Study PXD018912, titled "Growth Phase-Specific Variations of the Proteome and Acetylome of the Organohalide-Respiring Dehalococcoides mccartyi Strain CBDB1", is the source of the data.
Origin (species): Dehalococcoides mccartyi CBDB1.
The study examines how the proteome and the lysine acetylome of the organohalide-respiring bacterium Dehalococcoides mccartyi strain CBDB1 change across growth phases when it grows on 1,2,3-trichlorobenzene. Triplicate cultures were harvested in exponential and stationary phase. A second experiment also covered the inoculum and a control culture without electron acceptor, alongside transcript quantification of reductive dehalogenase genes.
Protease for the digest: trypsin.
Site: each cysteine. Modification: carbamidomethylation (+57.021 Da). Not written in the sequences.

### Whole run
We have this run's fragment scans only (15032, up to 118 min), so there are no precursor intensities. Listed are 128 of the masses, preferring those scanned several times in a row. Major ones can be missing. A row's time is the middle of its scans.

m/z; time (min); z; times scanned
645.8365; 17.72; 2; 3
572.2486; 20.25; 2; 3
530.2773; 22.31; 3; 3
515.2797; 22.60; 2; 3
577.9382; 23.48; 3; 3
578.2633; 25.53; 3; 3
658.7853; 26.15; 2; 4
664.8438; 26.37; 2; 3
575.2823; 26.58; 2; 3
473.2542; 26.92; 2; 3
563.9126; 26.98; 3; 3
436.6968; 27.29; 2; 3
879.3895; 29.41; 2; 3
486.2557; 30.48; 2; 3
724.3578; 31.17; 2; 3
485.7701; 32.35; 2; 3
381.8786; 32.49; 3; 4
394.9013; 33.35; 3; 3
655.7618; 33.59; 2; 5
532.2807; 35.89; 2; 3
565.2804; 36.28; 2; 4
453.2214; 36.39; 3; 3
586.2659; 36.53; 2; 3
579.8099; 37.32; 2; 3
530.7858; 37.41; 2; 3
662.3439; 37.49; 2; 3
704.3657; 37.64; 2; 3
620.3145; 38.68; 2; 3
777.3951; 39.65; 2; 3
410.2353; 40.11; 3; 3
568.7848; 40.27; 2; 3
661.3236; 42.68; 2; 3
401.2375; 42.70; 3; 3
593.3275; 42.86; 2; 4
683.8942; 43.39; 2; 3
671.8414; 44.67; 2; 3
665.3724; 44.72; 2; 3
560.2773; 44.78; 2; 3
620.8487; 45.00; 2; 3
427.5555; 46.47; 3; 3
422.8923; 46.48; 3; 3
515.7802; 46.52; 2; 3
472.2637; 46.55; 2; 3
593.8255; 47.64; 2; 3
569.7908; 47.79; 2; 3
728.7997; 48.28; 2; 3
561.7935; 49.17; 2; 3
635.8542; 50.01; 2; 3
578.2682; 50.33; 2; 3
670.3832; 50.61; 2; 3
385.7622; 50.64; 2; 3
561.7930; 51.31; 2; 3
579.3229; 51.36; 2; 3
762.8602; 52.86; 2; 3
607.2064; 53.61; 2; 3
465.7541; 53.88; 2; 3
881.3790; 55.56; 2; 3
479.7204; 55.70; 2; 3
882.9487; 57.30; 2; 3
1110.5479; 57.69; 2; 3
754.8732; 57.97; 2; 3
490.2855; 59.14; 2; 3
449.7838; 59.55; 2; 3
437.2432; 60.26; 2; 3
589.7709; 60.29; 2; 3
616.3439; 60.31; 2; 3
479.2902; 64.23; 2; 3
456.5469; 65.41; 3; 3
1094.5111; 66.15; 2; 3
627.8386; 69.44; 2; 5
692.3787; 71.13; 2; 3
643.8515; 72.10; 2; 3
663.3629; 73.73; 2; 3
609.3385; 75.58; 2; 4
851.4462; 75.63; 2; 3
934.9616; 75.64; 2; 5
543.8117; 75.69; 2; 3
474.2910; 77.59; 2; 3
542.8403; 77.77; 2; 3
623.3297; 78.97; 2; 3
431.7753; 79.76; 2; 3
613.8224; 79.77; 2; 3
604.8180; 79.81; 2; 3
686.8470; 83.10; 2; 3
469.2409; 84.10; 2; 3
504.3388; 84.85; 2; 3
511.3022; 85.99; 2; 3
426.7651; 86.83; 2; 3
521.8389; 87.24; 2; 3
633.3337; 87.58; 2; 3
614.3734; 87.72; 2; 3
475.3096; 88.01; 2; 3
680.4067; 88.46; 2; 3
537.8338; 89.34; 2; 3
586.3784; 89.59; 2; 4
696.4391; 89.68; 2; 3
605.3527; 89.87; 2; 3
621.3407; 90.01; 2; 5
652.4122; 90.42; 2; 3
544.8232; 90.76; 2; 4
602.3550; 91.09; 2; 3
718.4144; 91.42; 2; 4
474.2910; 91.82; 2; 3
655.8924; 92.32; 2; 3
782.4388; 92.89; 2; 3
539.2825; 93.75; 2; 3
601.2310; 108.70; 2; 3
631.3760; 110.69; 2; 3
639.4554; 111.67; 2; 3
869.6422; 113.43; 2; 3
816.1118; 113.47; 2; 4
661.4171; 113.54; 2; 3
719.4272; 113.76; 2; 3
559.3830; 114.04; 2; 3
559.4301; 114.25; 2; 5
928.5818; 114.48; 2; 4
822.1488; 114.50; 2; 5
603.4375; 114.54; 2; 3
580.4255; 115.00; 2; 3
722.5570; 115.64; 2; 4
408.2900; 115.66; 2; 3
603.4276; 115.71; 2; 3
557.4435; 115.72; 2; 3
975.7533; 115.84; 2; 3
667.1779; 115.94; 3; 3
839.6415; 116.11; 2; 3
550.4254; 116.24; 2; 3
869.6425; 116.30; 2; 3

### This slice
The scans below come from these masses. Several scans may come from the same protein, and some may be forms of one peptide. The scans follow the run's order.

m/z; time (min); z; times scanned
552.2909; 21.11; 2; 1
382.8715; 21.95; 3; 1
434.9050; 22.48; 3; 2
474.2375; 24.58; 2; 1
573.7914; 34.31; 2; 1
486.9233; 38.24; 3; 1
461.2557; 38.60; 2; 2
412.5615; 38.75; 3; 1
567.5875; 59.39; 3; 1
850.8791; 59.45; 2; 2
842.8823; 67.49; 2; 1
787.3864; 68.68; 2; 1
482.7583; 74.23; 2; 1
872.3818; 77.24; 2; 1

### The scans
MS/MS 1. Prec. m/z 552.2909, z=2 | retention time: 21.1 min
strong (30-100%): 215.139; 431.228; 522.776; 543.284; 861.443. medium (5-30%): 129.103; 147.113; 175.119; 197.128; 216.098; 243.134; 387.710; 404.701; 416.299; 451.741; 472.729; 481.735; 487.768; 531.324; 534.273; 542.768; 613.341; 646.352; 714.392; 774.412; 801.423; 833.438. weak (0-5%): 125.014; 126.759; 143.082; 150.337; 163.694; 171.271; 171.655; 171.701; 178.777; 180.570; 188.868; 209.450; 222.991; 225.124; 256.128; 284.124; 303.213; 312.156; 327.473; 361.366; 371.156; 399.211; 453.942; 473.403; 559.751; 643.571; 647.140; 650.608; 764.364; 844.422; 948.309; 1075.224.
Candidates, best first:
* EISQDDLKR (99%)
From: Ribosome-recycling factor (frr, Q3ZZC4)
Interpreted peaks:
precursor-H2O++: 543.284
y7: 861.443
a2: 215.139
y7++: 431.228
y5: 646.352
y1: 175.119
y6: 774.412
b2: 243.134
y3: 416.299
y6++: 387.710
y4: 531.324
int SQ: 216.098
y8++: 487.768
y7-NH3: 844.422
b3-H2O: 312.156
b2-H2O: 225.124
y2: 303.213

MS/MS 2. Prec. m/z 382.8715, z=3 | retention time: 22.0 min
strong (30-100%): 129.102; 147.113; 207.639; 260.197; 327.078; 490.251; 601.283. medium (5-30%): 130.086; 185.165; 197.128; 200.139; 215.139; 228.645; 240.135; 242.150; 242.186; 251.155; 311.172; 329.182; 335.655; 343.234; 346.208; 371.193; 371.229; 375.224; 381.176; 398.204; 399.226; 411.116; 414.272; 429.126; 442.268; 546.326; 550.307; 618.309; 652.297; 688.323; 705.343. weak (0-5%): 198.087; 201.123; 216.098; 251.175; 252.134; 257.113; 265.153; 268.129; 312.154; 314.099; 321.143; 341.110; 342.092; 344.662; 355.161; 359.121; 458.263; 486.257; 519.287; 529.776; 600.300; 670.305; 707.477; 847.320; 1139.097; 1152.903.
Candidates, best first:
* AKEISQDDLK (99%)
From: Ribosome-recycling factor (frr, Q3ZZC4)
Interpreted peaks:
y2: 260.197
y4: 490.251
y1-H2O: 129.102
y5-NH3: 601.283
y1: 147.113
b3: 329.182
b2: 200.139
b4: 442.268
y1-NH3: 130.086
y5: 618.309
y3: 375.224
b3-H2O: 311.172
y6: 705.343
int KEI: 371.229
y2-H2O: 242.186
a4: 414.272
int QDD: 359.121
y9-NH3++: 529.776
int KEIS: 458.263
int SQ: 216.098
int IS: 201.123
b5++: 265.153
y5-H2O: 600.300
int SQ-H2O: 198.087
y6-NH3++: 344.662
b3-NH3: 312.154

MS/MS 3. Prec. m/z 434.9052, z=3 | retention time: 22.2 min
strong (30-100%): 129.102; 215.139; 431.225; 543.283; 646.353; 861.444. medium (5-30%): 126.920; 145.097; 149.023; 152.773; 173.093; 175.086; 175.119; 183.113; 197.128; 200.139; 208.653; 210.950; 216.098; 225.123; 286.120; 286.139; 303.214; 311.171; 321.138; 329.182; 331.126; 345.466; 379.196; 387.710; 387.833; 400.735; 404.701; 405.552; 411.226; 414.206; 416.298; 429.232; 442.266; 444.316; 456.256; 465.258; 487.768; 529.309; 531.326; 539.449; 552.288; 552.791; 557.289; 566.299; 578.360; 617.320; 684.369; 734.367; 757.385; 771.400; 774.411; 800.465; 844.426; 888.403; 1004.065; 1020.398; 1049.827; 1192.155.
Relative to scan 2, this peptide measures about 156.10 Da heavier. Recurring here: scan 2's b2, b3 and b4. Shifted by that mass: scan 2's y1 to 303.214 (y2 here), y2 to 416.298 (y3 here), y3 to 531.326 (y4 here), y4 to 646.353 (y5 here), y5 to 774.411 (y6 here).
Candidates, best first:
* AKEISQDDLKR (99%)
From: Ribosome-recycling factor (frr, Q3ZZC4)
Interpreted peaks:
y7: 861.444
y9-H2O++: 543.283
y5: 646.353
y7++: 431.225
y9++ isotope: 552.791
y8++: 487.768
y10+++: 411.226
y1: 175.119
b2: 200.139
y9++: 552.288
y3++: 208.653
y4: 531.326
y6: 774.411
y3: 416.298
y6-NH3: 757.385
b2-NH3: 183.113
b3: 329.182
y6-NH3++: 379.196
y2: 303.214
y6++: 387.710
int SQ: 216.098
b4: 442.266
b3-H2O: 311.171
int SQD: 331.126
precursor-NH3+++: 429.232

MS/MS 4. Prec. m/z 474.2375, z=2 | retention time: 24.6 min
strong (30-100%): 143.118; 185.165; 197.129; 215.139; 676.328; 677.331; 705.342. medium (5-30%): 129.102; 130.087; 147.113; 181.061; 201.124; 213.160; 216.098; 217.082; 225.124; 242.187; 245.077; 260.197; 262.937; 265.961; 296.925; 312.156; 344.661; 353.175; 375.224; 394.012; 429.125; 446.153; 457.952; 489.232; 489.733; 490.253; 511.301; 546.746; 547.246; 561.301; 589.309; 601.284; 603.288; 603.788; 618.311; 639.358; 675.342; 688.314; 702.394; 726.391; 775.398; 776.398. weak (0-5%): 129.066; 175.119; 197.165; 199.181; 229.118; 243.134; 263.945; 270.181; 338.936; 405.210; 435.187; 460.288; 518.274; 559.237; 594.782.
Against scan 1, the neutral mass is about 156.11 Da lighter. Shared peaks include that scan's b2. Shifted by that mass: that scan's y3 to 260.197 (y2 here), y4 to 375.224 (y3 here), y5 to 490.253 (y4 here), y6 to 618.311 (y5 here), y7 to 705.342 (y6 here).
Candidates, best first:
* EISQDDLK (98%)
From: Ribosome-recycling factor (frr, Q3ZZC4)
Interpreted peaks:
y6: 705.342
a2: 215.139
y4: 490.253
y2-H2O: 242.187
y2: 260.197
y6-NH3++: 344.661
y5: 618.311
y1: 147.113
y6++: 353.175
y5-NH3: 601.284
int SQDD: 446.153
b3-H2O: 312.156
y3: 375.224
y1-H2O: 129.102
y1-NH3: 130.087
y6-NH3: 688.314
b2-H2O: 225.124
b2: 243.134

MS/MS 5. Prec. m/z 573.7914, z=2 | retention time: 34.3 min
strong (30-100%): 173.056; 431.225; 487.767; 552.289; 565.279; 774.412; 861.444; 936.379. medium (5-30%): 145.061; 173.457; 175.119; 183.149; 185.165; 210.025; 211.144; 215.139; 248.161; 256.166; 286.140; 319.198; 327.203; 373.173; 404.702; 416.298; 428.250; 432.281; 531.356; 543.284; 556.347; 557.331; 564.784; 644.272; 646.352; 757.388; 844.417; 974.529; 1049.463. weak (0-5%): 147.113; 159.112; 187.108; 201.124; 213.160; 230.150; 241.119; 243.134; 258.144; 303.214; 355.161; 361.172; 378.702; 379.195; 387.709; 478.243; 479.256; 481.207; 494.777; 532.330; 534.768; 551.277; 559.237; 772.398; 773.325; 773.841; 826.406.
Against scan 1, this peptide measures about 43.00 Da heavier. Shared peaks include scan 1's y2, y3, y5, y6, y6++, y7, y7++ and y8++. Shifted by that mass: that scan's b2 to 286.140.
Candidates, best first:
* [+43.0058]-EISQDDLKR (90%)
From: Ribosome-recycling factor (frr, Q3ZZC4)
Interpreted peaks:
y7: 861.444
b1: 173.056
y8++: 487.767
y7++: 431.225
precursor-NH3++: 565.279
y6: 774.412
y5: 646.352
y8: 974.529
b2: 286.140
y1: 175.119
y3: 416.298
y7-NH3: 844.417
a1: 145.061
b3: 373.173
precursor-H2O++: 564.784
y6-NH3: 757.388
y2: 303.214
y6++: 387.709
int IS: 201.124
y6-NH3++: 379.195
a2: 258.144
b3-H2O: 355.161
y6-H2O++: 378.702
y8-NH3++: 479.256

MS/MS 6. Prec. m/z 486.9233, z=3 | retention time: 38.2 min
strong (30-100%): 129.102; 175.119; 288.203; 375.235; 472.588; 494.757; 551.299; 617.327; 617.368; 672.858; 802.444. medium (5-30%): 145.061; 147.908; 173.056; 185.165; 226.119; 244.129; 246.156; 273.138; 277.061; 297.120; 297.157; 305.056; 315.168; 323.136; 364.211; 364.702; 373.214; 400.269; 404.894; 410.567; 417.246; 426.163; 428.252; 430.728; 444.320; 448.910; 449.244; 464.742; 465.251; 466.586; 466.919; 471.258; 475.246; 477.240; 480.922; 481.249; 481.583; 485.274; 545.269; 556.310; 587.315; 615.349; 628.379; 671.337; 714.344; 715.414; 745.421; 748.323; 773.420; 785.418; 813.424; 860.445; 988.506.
Candidates, best first:
* [+43.0058]-ADKLGADKEAELR (80%)
From: Ribosome-recycling factor (frr, Q3ZZC4), if the peptide is right
Interpreted peaks:
y5: 617.327
y10++: 551.299
y9++: 494.757
y12++: 672.858
y2: 288.203
y1: 175.119
y6++: 373.214
y11++: 615.349
y11+++: 410.567
precursor-NH3+++ isotope: 481.583
precursor-NH3+++: 481.249
b7: 714.344
y12+++ isotope: 449.244
y6: 745.421
b4: 471.258
y12+++: 448.910
y3: 417.246
y6-NH3++: 364.702
precursor-H2O+++: 480.922
y9: 988.506
y7++: 430.728
b9-H2O++: 477.240
y7: 860.445
y6-H2O++: 364.211
int ADK: 315.168

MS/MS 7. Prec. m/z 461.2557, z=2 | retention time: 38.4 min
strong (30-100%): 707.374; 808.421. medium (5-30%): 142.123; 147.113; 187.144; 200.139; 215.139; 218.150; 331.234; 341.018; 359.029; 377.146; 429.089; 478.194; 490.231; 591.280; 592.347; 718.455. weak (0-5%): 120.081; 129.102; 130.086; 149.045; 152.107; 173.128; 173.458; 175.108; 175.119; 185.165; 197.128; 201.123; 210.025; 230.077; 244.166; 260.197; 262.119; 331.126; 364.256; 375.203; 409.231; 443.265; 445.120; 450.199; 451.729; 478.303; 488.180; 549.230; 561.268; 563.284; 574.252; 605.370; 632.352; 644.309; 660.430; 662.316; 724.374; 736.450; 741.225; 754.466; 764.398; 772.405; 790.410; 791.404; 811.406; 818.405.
Candidates, best first:
* ITDNFIAK (99%)
From: Ribosome-recycling factor (frr, Q3ZZC4)
Interpreted peaks:
y7: 808.421
y6: 707.374
a2: 187.144
int TDNF: 478.194
b2: 215.139
int DNF: 377.146
y5: 592.347
y2: 218.150
y2-H2O: 200.139
y3: 331.234
b5: 591.280
y1: 147.113
int DNFI: 490.231
y7-H2O: 790.410
y4: 478.303
y1-H2O: 129.102
y1-NH3: 130.086
int DN: 230.077
y2-NH3: 201.123
int TDN: 331.126
int NFI: 375.203
b5-NH3: 574.252
imm(F): 120.081
a5: 563.284
int NF: 262.119
b2-H2O: 197.128

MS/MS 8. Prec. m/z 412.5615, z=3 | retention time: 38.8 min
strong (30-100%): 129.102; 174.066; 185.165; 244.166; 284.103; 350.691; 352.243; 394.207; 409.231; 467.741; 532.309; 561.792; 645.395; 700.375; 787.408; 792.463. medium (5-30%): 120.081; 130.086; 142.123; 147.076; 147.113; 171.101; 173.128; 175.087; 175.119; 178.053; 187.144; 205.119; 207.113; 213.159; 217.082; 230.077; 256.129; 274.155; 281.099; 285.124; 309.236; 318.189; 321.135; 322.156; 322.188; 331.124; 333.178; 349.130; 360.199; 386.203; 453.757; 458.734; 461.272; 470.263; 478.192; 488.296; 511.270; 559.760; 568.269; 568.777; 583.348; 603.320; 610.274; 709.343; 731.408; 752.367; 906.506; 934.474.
Relative to scan 7, this peptide measures about 314.17 Da heavier. The peaks in common include that scan's y1. Moved by the same mass: that scan's y2 to 532.309 (y5 here), y3 to 645.395 (y6 here), y4 to 792.463 (y7 here), y5 to 906.506 (y8 here).
Candidates, best first:
* ITDNFIAKADK (90%)
From: Ribosome-recycling factor (frr, Q3ZZC4)
Interpreted peaks:
y6: 645.395
y5: 532.309
y10++: 561.792
y7: 792.463
y1-H2O: 129.102
y8: 906.506
y1: 147.113
y9++: 511.270
a2: 187.144
imm(F): 120.081
y8++: 453.757
y3: 333.178
y4: 461.272
y1-NH3: 130.086
int TDNF: 478.192
int AKAD: 386.203
int TDN: 331.124

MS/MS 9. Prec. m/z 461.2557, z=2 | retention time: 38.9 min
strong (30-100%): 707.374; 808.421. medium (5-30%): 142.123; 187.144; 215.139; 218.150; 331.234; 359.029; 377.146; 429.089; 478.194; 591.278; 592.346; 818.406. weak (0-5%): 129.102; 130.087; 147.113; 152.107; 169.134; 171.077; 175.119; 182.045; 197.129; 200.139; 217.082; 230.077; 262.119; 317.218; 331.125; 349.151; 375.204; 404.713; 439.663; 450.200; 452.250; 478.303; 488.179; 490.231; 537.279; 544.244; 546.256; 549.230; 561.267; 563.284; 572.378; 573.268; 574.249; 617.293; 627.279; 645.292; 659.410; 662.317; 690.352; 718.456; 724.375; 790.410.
Same precursor as scan 7. Shared peaks include that scan's b5, y1, y2, y3, y4, y5, y6 and y7.
Candidates, best first:
* ITDNFIAK (99%)
From: Ribosome-recycling factor (frr, Q3ZZC4)
Interpreted peaks:
y7: 808.421
y6: 707.374
a2: 187.144
int TDNF: 478.194
y5: 592.346
b2: 215.139
int DNF: 377.146
y2: 218.150
y3: 331.234
b5: 591.278
y7-H2O: 790.410
int DN: 230.077
y1: 147.113
int DNFI: 490.231
y4: 478.303
int TDN: 331.125
a5: 563.284
b5-NH3: 574.249
int NFI: 375.204
y1-H2O: 129.102
y1-NH3: 130.087
y7++: 404.713
b2-H2O: 197.129
y6-NH3: 690.352
y2-H2O: 200.139
int NF: 262.119
b5-H2O: 573.268
int TD: 217.082
precursor-H2O++: 452.250

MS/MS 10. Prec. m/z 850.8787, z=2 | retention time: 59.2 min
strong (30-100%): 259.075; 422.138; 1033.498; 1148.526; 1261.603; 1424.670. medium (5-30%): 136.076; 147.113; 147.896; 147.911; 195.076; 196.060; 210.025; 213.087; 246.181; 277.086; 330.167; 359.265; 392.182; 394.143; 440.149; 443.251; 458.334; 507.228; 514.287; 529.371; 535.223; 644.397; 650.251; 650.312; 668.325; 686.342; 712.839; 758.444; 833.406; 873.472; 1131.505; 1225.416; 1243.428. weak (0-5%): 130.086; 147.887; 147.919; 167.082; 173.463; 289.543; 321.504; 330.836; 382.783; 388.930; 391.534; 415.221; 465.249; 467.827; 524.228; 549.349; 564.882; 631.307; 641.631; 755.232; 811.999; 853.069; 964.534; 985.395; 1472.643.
Candidates, best first:
* EM[+15.9949]YLDCDNDAVLVK (99%)
From: Histidine biosynthesis bifunctional protein HisIE (hisI, A0A916KN46)
Interpreted peaks:
y10: 1148.526
b3-H2O: 422.138
b2-H2O: 259.075
y9: 1033.498
y12: 1424.670
y11: 1261.603
y3: 359.265
b2: 277.086
y1: 147.113
b3: 440.149
imm(Y): 136.076
y8: 873.472
y2: 246.181
y4: 458.334
y7: 758.444
y5: 529.371
int YLD: 392.182
b5-H2O: 650.251
b2-CH4SO: 213.087
b4-H2O: 535.223
b10-H2O: 1225.416
b10: 1243.428
y12++: 712.839
y6: 644.397
y10-NH3: 1131.505
y11++: 631.307
y1-NH3: 130.086

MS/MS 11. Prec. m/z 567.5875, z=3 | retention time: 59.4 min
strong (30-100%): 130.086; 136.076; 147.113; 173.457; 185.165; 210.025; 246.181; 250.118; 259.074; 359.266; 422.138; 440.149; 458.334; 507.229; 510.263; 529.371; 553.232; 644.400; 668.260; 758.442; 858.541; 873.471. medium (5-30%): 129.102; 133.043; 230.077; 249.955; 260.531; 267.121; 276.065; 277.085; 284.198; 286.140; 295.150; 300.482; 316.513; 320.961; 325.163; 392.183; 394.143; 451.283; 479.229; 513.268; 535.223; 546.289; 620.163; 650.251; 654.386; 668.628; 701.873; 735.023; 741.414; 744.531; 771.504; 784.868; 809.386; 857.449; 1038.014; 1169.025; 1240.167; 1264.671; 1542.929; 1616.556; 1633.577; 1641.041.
Same neutral mass as scan 10, at another charge and at about the same time. Recurring here: that scan's y1, y2, y3, y4, y5, y6, y7 and y8.
Candidates, best first:
* EM[+15.9949]YLDCDNDAVLVK (99%)
From: Histidine biosynthesis bifunctional protein HisIE (hisI, A0A916KN46)
Interpreted peaks:
y6: 644.400
b3-H2O: 422.138
y1: 147.113
y2: 246.181
y5: 529.371
b2-H2O: 259.074
y4: 458.334
y1-NH3: 130.086
y3: 359.266
y7: 758.442
b3: 440.149
b5: 668.260
imm(Y): 136.076
b4: 553.232
y8: 873.471
b2: 277.085
b5-H2O: 650.251
int DN: 230.077
int YLD: 392.183
imm(C(cam)): 133.043
int DC: 276.065
b4-H2O: 535.223
y7-NH3: 741.414
y1-H2O: 129.102
int DAV: 286.140
int AVL: 284.198

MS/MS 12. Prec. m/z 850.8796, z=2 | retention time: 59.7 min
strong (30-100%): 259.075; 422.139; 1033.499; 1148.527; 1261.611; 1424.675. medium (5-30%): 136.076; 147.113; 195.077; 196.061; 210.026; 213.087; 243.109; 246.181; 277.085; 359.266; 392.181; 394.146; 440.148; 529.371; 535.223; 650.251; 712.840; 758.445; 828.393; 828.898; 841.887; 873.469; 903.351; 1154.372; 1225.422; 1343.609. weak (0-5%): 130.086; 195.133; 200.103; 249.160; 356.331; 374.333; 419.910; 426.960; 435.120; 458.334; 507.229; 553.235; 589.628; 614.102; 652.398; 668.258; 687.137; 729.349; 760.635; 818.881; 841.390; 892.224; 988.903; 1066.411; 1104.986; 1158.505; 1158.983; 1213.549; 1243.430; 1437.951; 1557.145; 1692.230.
Same precursor as scan 10. The peaks in common include scan 10's y5, y7, y8, y9, y10, y11, y12 and y12++.
Candidates, best first:
* EM[+15.9949]YLDCDNDAVLVK (99%)
From: Histidine biosynthesis bifunctional protein HisIE (hisI, A0A916KN46)
Interpreted peaks:
y10: 1148.527
b3-H2O: 422.139
b2-H2O: 259.075
y12: 1424.675
y11: 1261.611
y9: 1033.499
b2: 277.085
y3: 359.266
b3: 440.148
y8: 873.469
imm(Y): 136.076
y2: 246.181
b2-CH4SO: 213.087
int YLD: 392.181
b4-H2O: 535.223
y1: 147.113
y5: 529.371
y7: 758.445
y12++: 712.840
b9-H2O: 1154.372
b5-H2O: 650.251
b10-H2O: 1225.422
b4: 553.235
y1-NH3: 130.086
precursor-CH4SO++: 818.881
b10: 1243.430
b5: 668.258
y4: 458.334

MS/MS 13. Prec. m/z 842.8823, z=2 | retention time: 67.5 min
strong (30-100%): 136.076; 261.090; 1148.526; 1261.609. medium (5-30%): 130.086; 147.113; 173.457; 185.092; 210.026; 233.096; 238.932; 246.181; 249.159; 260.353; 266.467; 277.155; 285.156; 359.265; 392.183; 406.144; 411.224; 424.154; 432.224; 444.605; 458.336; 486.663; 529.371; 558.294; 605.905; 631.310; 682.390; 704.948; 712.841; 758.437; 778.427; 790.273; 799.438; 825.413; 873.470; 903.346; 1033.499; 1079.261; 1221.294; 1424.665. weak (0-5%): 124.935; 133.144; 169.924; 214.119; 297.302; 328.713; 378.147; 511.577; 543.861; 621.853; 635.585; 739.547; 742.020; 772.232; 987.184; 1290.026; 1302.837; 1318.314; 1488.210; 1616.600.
Against scan 11, the neutral mass is about 15.99 Da lighter. Shared peaks include that scan's y1, y2, y3, y4, y5, y7 and y8. Shifted by that mass: scan 11's b2 to 261.090, b3 to 424.154.
Candidates, best first:
* EMYLDCDNDAVLVK (99%)
From: Histidine biosynthesis bifunctional protein HisIE (hisI, A0A916KN46)
Interpreted peaks:
y10: 1148.526
y11: 1261.609
imm(Y): 136.076
b2: 261.090
y9: 1033.499
b3: 424.154
y12: 1424.665
a2: 233.096
b3-H2O: 406.144
y3: 359.265
y8: 873.470
y1: 147.113
y12++: 712.841
int YL-CO: 249.159
y2: 246.181
y5: 529.371
y7: 758.437
y4: 458.336
int YLD: 392.183
int YL: 277.155
y11++: 631.310
y1-NH3: 130.086

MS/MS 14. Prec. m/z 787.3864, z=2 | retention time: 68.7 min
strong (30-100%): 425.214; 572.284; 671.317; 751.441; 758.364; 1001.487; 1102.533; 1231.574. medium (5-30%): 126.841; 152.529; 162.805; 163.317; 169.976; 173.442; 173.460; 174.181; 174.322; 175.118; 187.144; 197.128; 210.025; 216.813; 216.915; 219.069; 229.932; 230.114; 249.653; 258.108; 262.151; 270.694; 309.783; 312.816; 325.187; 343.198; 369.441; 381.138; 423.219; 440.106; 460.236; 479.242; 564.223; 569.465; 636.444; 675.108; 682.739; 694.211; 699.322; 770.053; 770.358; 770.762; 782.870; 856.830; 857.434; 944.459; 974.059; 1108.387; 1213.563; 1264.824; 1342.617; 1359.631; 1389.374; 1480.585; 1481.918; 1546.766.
Candidates, best first:
* LTQETGSVWFYSR (99%)
From: Histidine biosynthesis bifunctional protein HisIE (hisI, A0A916KN46)
Interpreted peaks:
y8: 1001.487
y9: 1102.533
y5: 758.364
y10: 1231.574
y11-H2O++: 671.317
y3: 425.214
y4: 572.284
y6: 857.434
y11: 1359.631
int TQ: 230.114
int QE: 258.108
y7: 944.459
y10-H2O: 1213.563
b3-H2O: 325.187
a2: 187.144
y11-NH3: 1342.617
b2-H2O: 197.128
y2: 262.151
b3: 343.198
y1: 175.118

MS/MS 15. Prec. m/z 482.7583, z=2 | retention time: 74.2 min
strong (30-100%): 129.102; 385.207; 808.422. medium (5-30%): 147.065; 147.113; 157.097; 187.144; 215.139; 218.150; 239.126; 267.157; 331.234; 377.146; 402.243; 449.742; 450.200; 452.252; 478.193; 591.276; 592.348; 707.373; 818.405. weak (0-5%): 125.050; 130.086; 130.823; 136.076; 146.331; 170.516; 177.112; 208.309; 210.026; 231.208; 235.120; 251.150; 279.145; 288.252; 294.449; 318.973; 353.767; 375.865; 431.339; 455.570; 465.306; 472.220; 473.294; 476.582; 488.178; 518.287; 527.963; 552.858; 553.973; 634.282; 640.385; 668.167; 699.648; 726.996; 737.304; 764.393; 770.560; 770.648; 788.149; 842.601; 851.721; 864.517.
Compared with scan 7, the neutral mass is about 43.01 Da heavier. The peaks in common include scan 7's y1, y2, y3, y5, y6 and y7. Shifted by that mass: that scan's b5 to 634.282.
Candidates, best first:
* [+43.0058]-ITDNFIAK (90%)
From: Ribosome-recycling factor (frr, Q3ZZC4)
Interpreted peaks:
y7: 808.422
a1: 129.102
y6: 707.373
y5: 592.348
b7: 818.405
y2: 218.150
int TDNF: 478.193
b1: 157.097
y3: 331.234
y1: 147.113
int DNF: 377.146
b5: 634.282
y1-NH3: 130.086

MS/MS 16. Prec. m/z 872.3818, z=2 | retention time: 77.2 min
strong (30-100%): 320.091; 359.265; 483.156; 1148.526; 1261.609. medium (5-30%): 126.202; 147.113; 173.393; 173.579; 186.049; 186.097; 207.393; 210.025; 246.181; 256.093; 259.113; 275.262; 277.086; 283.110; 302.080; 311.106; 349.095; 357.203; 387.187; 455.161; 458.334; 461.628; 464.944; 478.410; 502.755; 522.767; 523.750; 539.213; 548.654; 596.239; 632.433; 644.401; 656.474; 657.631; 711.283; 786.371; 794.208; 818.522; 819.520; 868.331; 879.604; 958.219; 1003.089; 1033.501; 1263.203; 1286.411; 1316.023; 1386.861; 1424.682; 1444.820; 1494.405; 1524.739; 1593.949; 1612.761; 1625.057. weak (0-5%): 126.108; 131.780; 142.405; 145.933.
Against scan 12, this peptide measures about 43.00 Da heavier. Recurring here: that scan's y1, y2, y3, y4, y9, y10, y11 and y12. Moved by the same mass: scan 12's b2 to 320.091, b3 to 483.156, b4 to 596.239.
Candidates, best first:
* [+43.0058]-EM[+15.9949]YLDCDNDAVLVK (90%)
From: Histidine biosynthesis bifunctional protein HisIE (hisI, A0A916KN46)
Interpreted peaks:
b2: 320.091
y10: 1148.526
y11: 1261.609
b3: 483.156
y3: 359.265
y9: 1033.501
y1: 147.113
y12: 1424.682
a3: 455.161
y2: 246.181
b4: 596.239
y4: 458.334
int M[+15.9949]Y-CO: 283.110
y6: 644.401
b2-H2O: 302.080
b2-CH4SO: 256.093
int M[+15.9949]Y: 311.106

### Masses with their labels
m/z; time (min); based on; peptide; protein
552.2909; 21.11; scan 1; EISQDDLKR; frr
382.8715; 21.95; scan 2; AKEISQDDLK; frr
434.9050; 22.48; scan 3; AKEISQDDLKR; frr
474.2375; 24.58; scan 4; EISQDDLK; frr
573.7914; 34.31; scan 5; [+43.0058]-EISQDDLKR; frr
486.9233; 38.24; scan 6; [+43.0058]-ADKLGADKEAELR (uncertain); frr, if the peptide is right
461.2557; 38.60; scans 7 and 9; ITDNFIAK; frr
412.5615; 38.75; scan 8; ITDNFIAKADK; frr
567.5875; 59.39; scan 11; EM[+15.9949]YLDCDNDAVLVK; hisI
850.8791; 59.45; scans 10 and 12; EM[+15.9949]YLDCDNDAVLVK; hisI
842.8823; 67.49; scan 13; EMYLDCDNDAVLVK; hisI
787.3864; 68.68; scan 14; LTQETGSVWFYSR; hisI
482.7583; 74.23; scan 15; [+43.0058]-ITDNFIAK; frr
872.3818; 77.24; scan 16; [+43.0058]-EM[+15.9949]YLDCDNDAVLVK; hisI

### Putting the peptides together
- Scans 1, 2, 3, 4, 5, 7, 8, 9 and 15: 6 peptides of Ribosome-recycling factor (frr, Q3ZZC4). These scans cover residues 145-155 and 163-173 of its 185 residues. Scan 6 may belong here too.
- Scans 10, 11, 12, 13, 14 and 16: 2 peptides of Histidine biosynthesis bifunctional protein HisIE (hisI, A0A916KN46). These scans cover residues 36-48 and 68-81 of its 104 residues.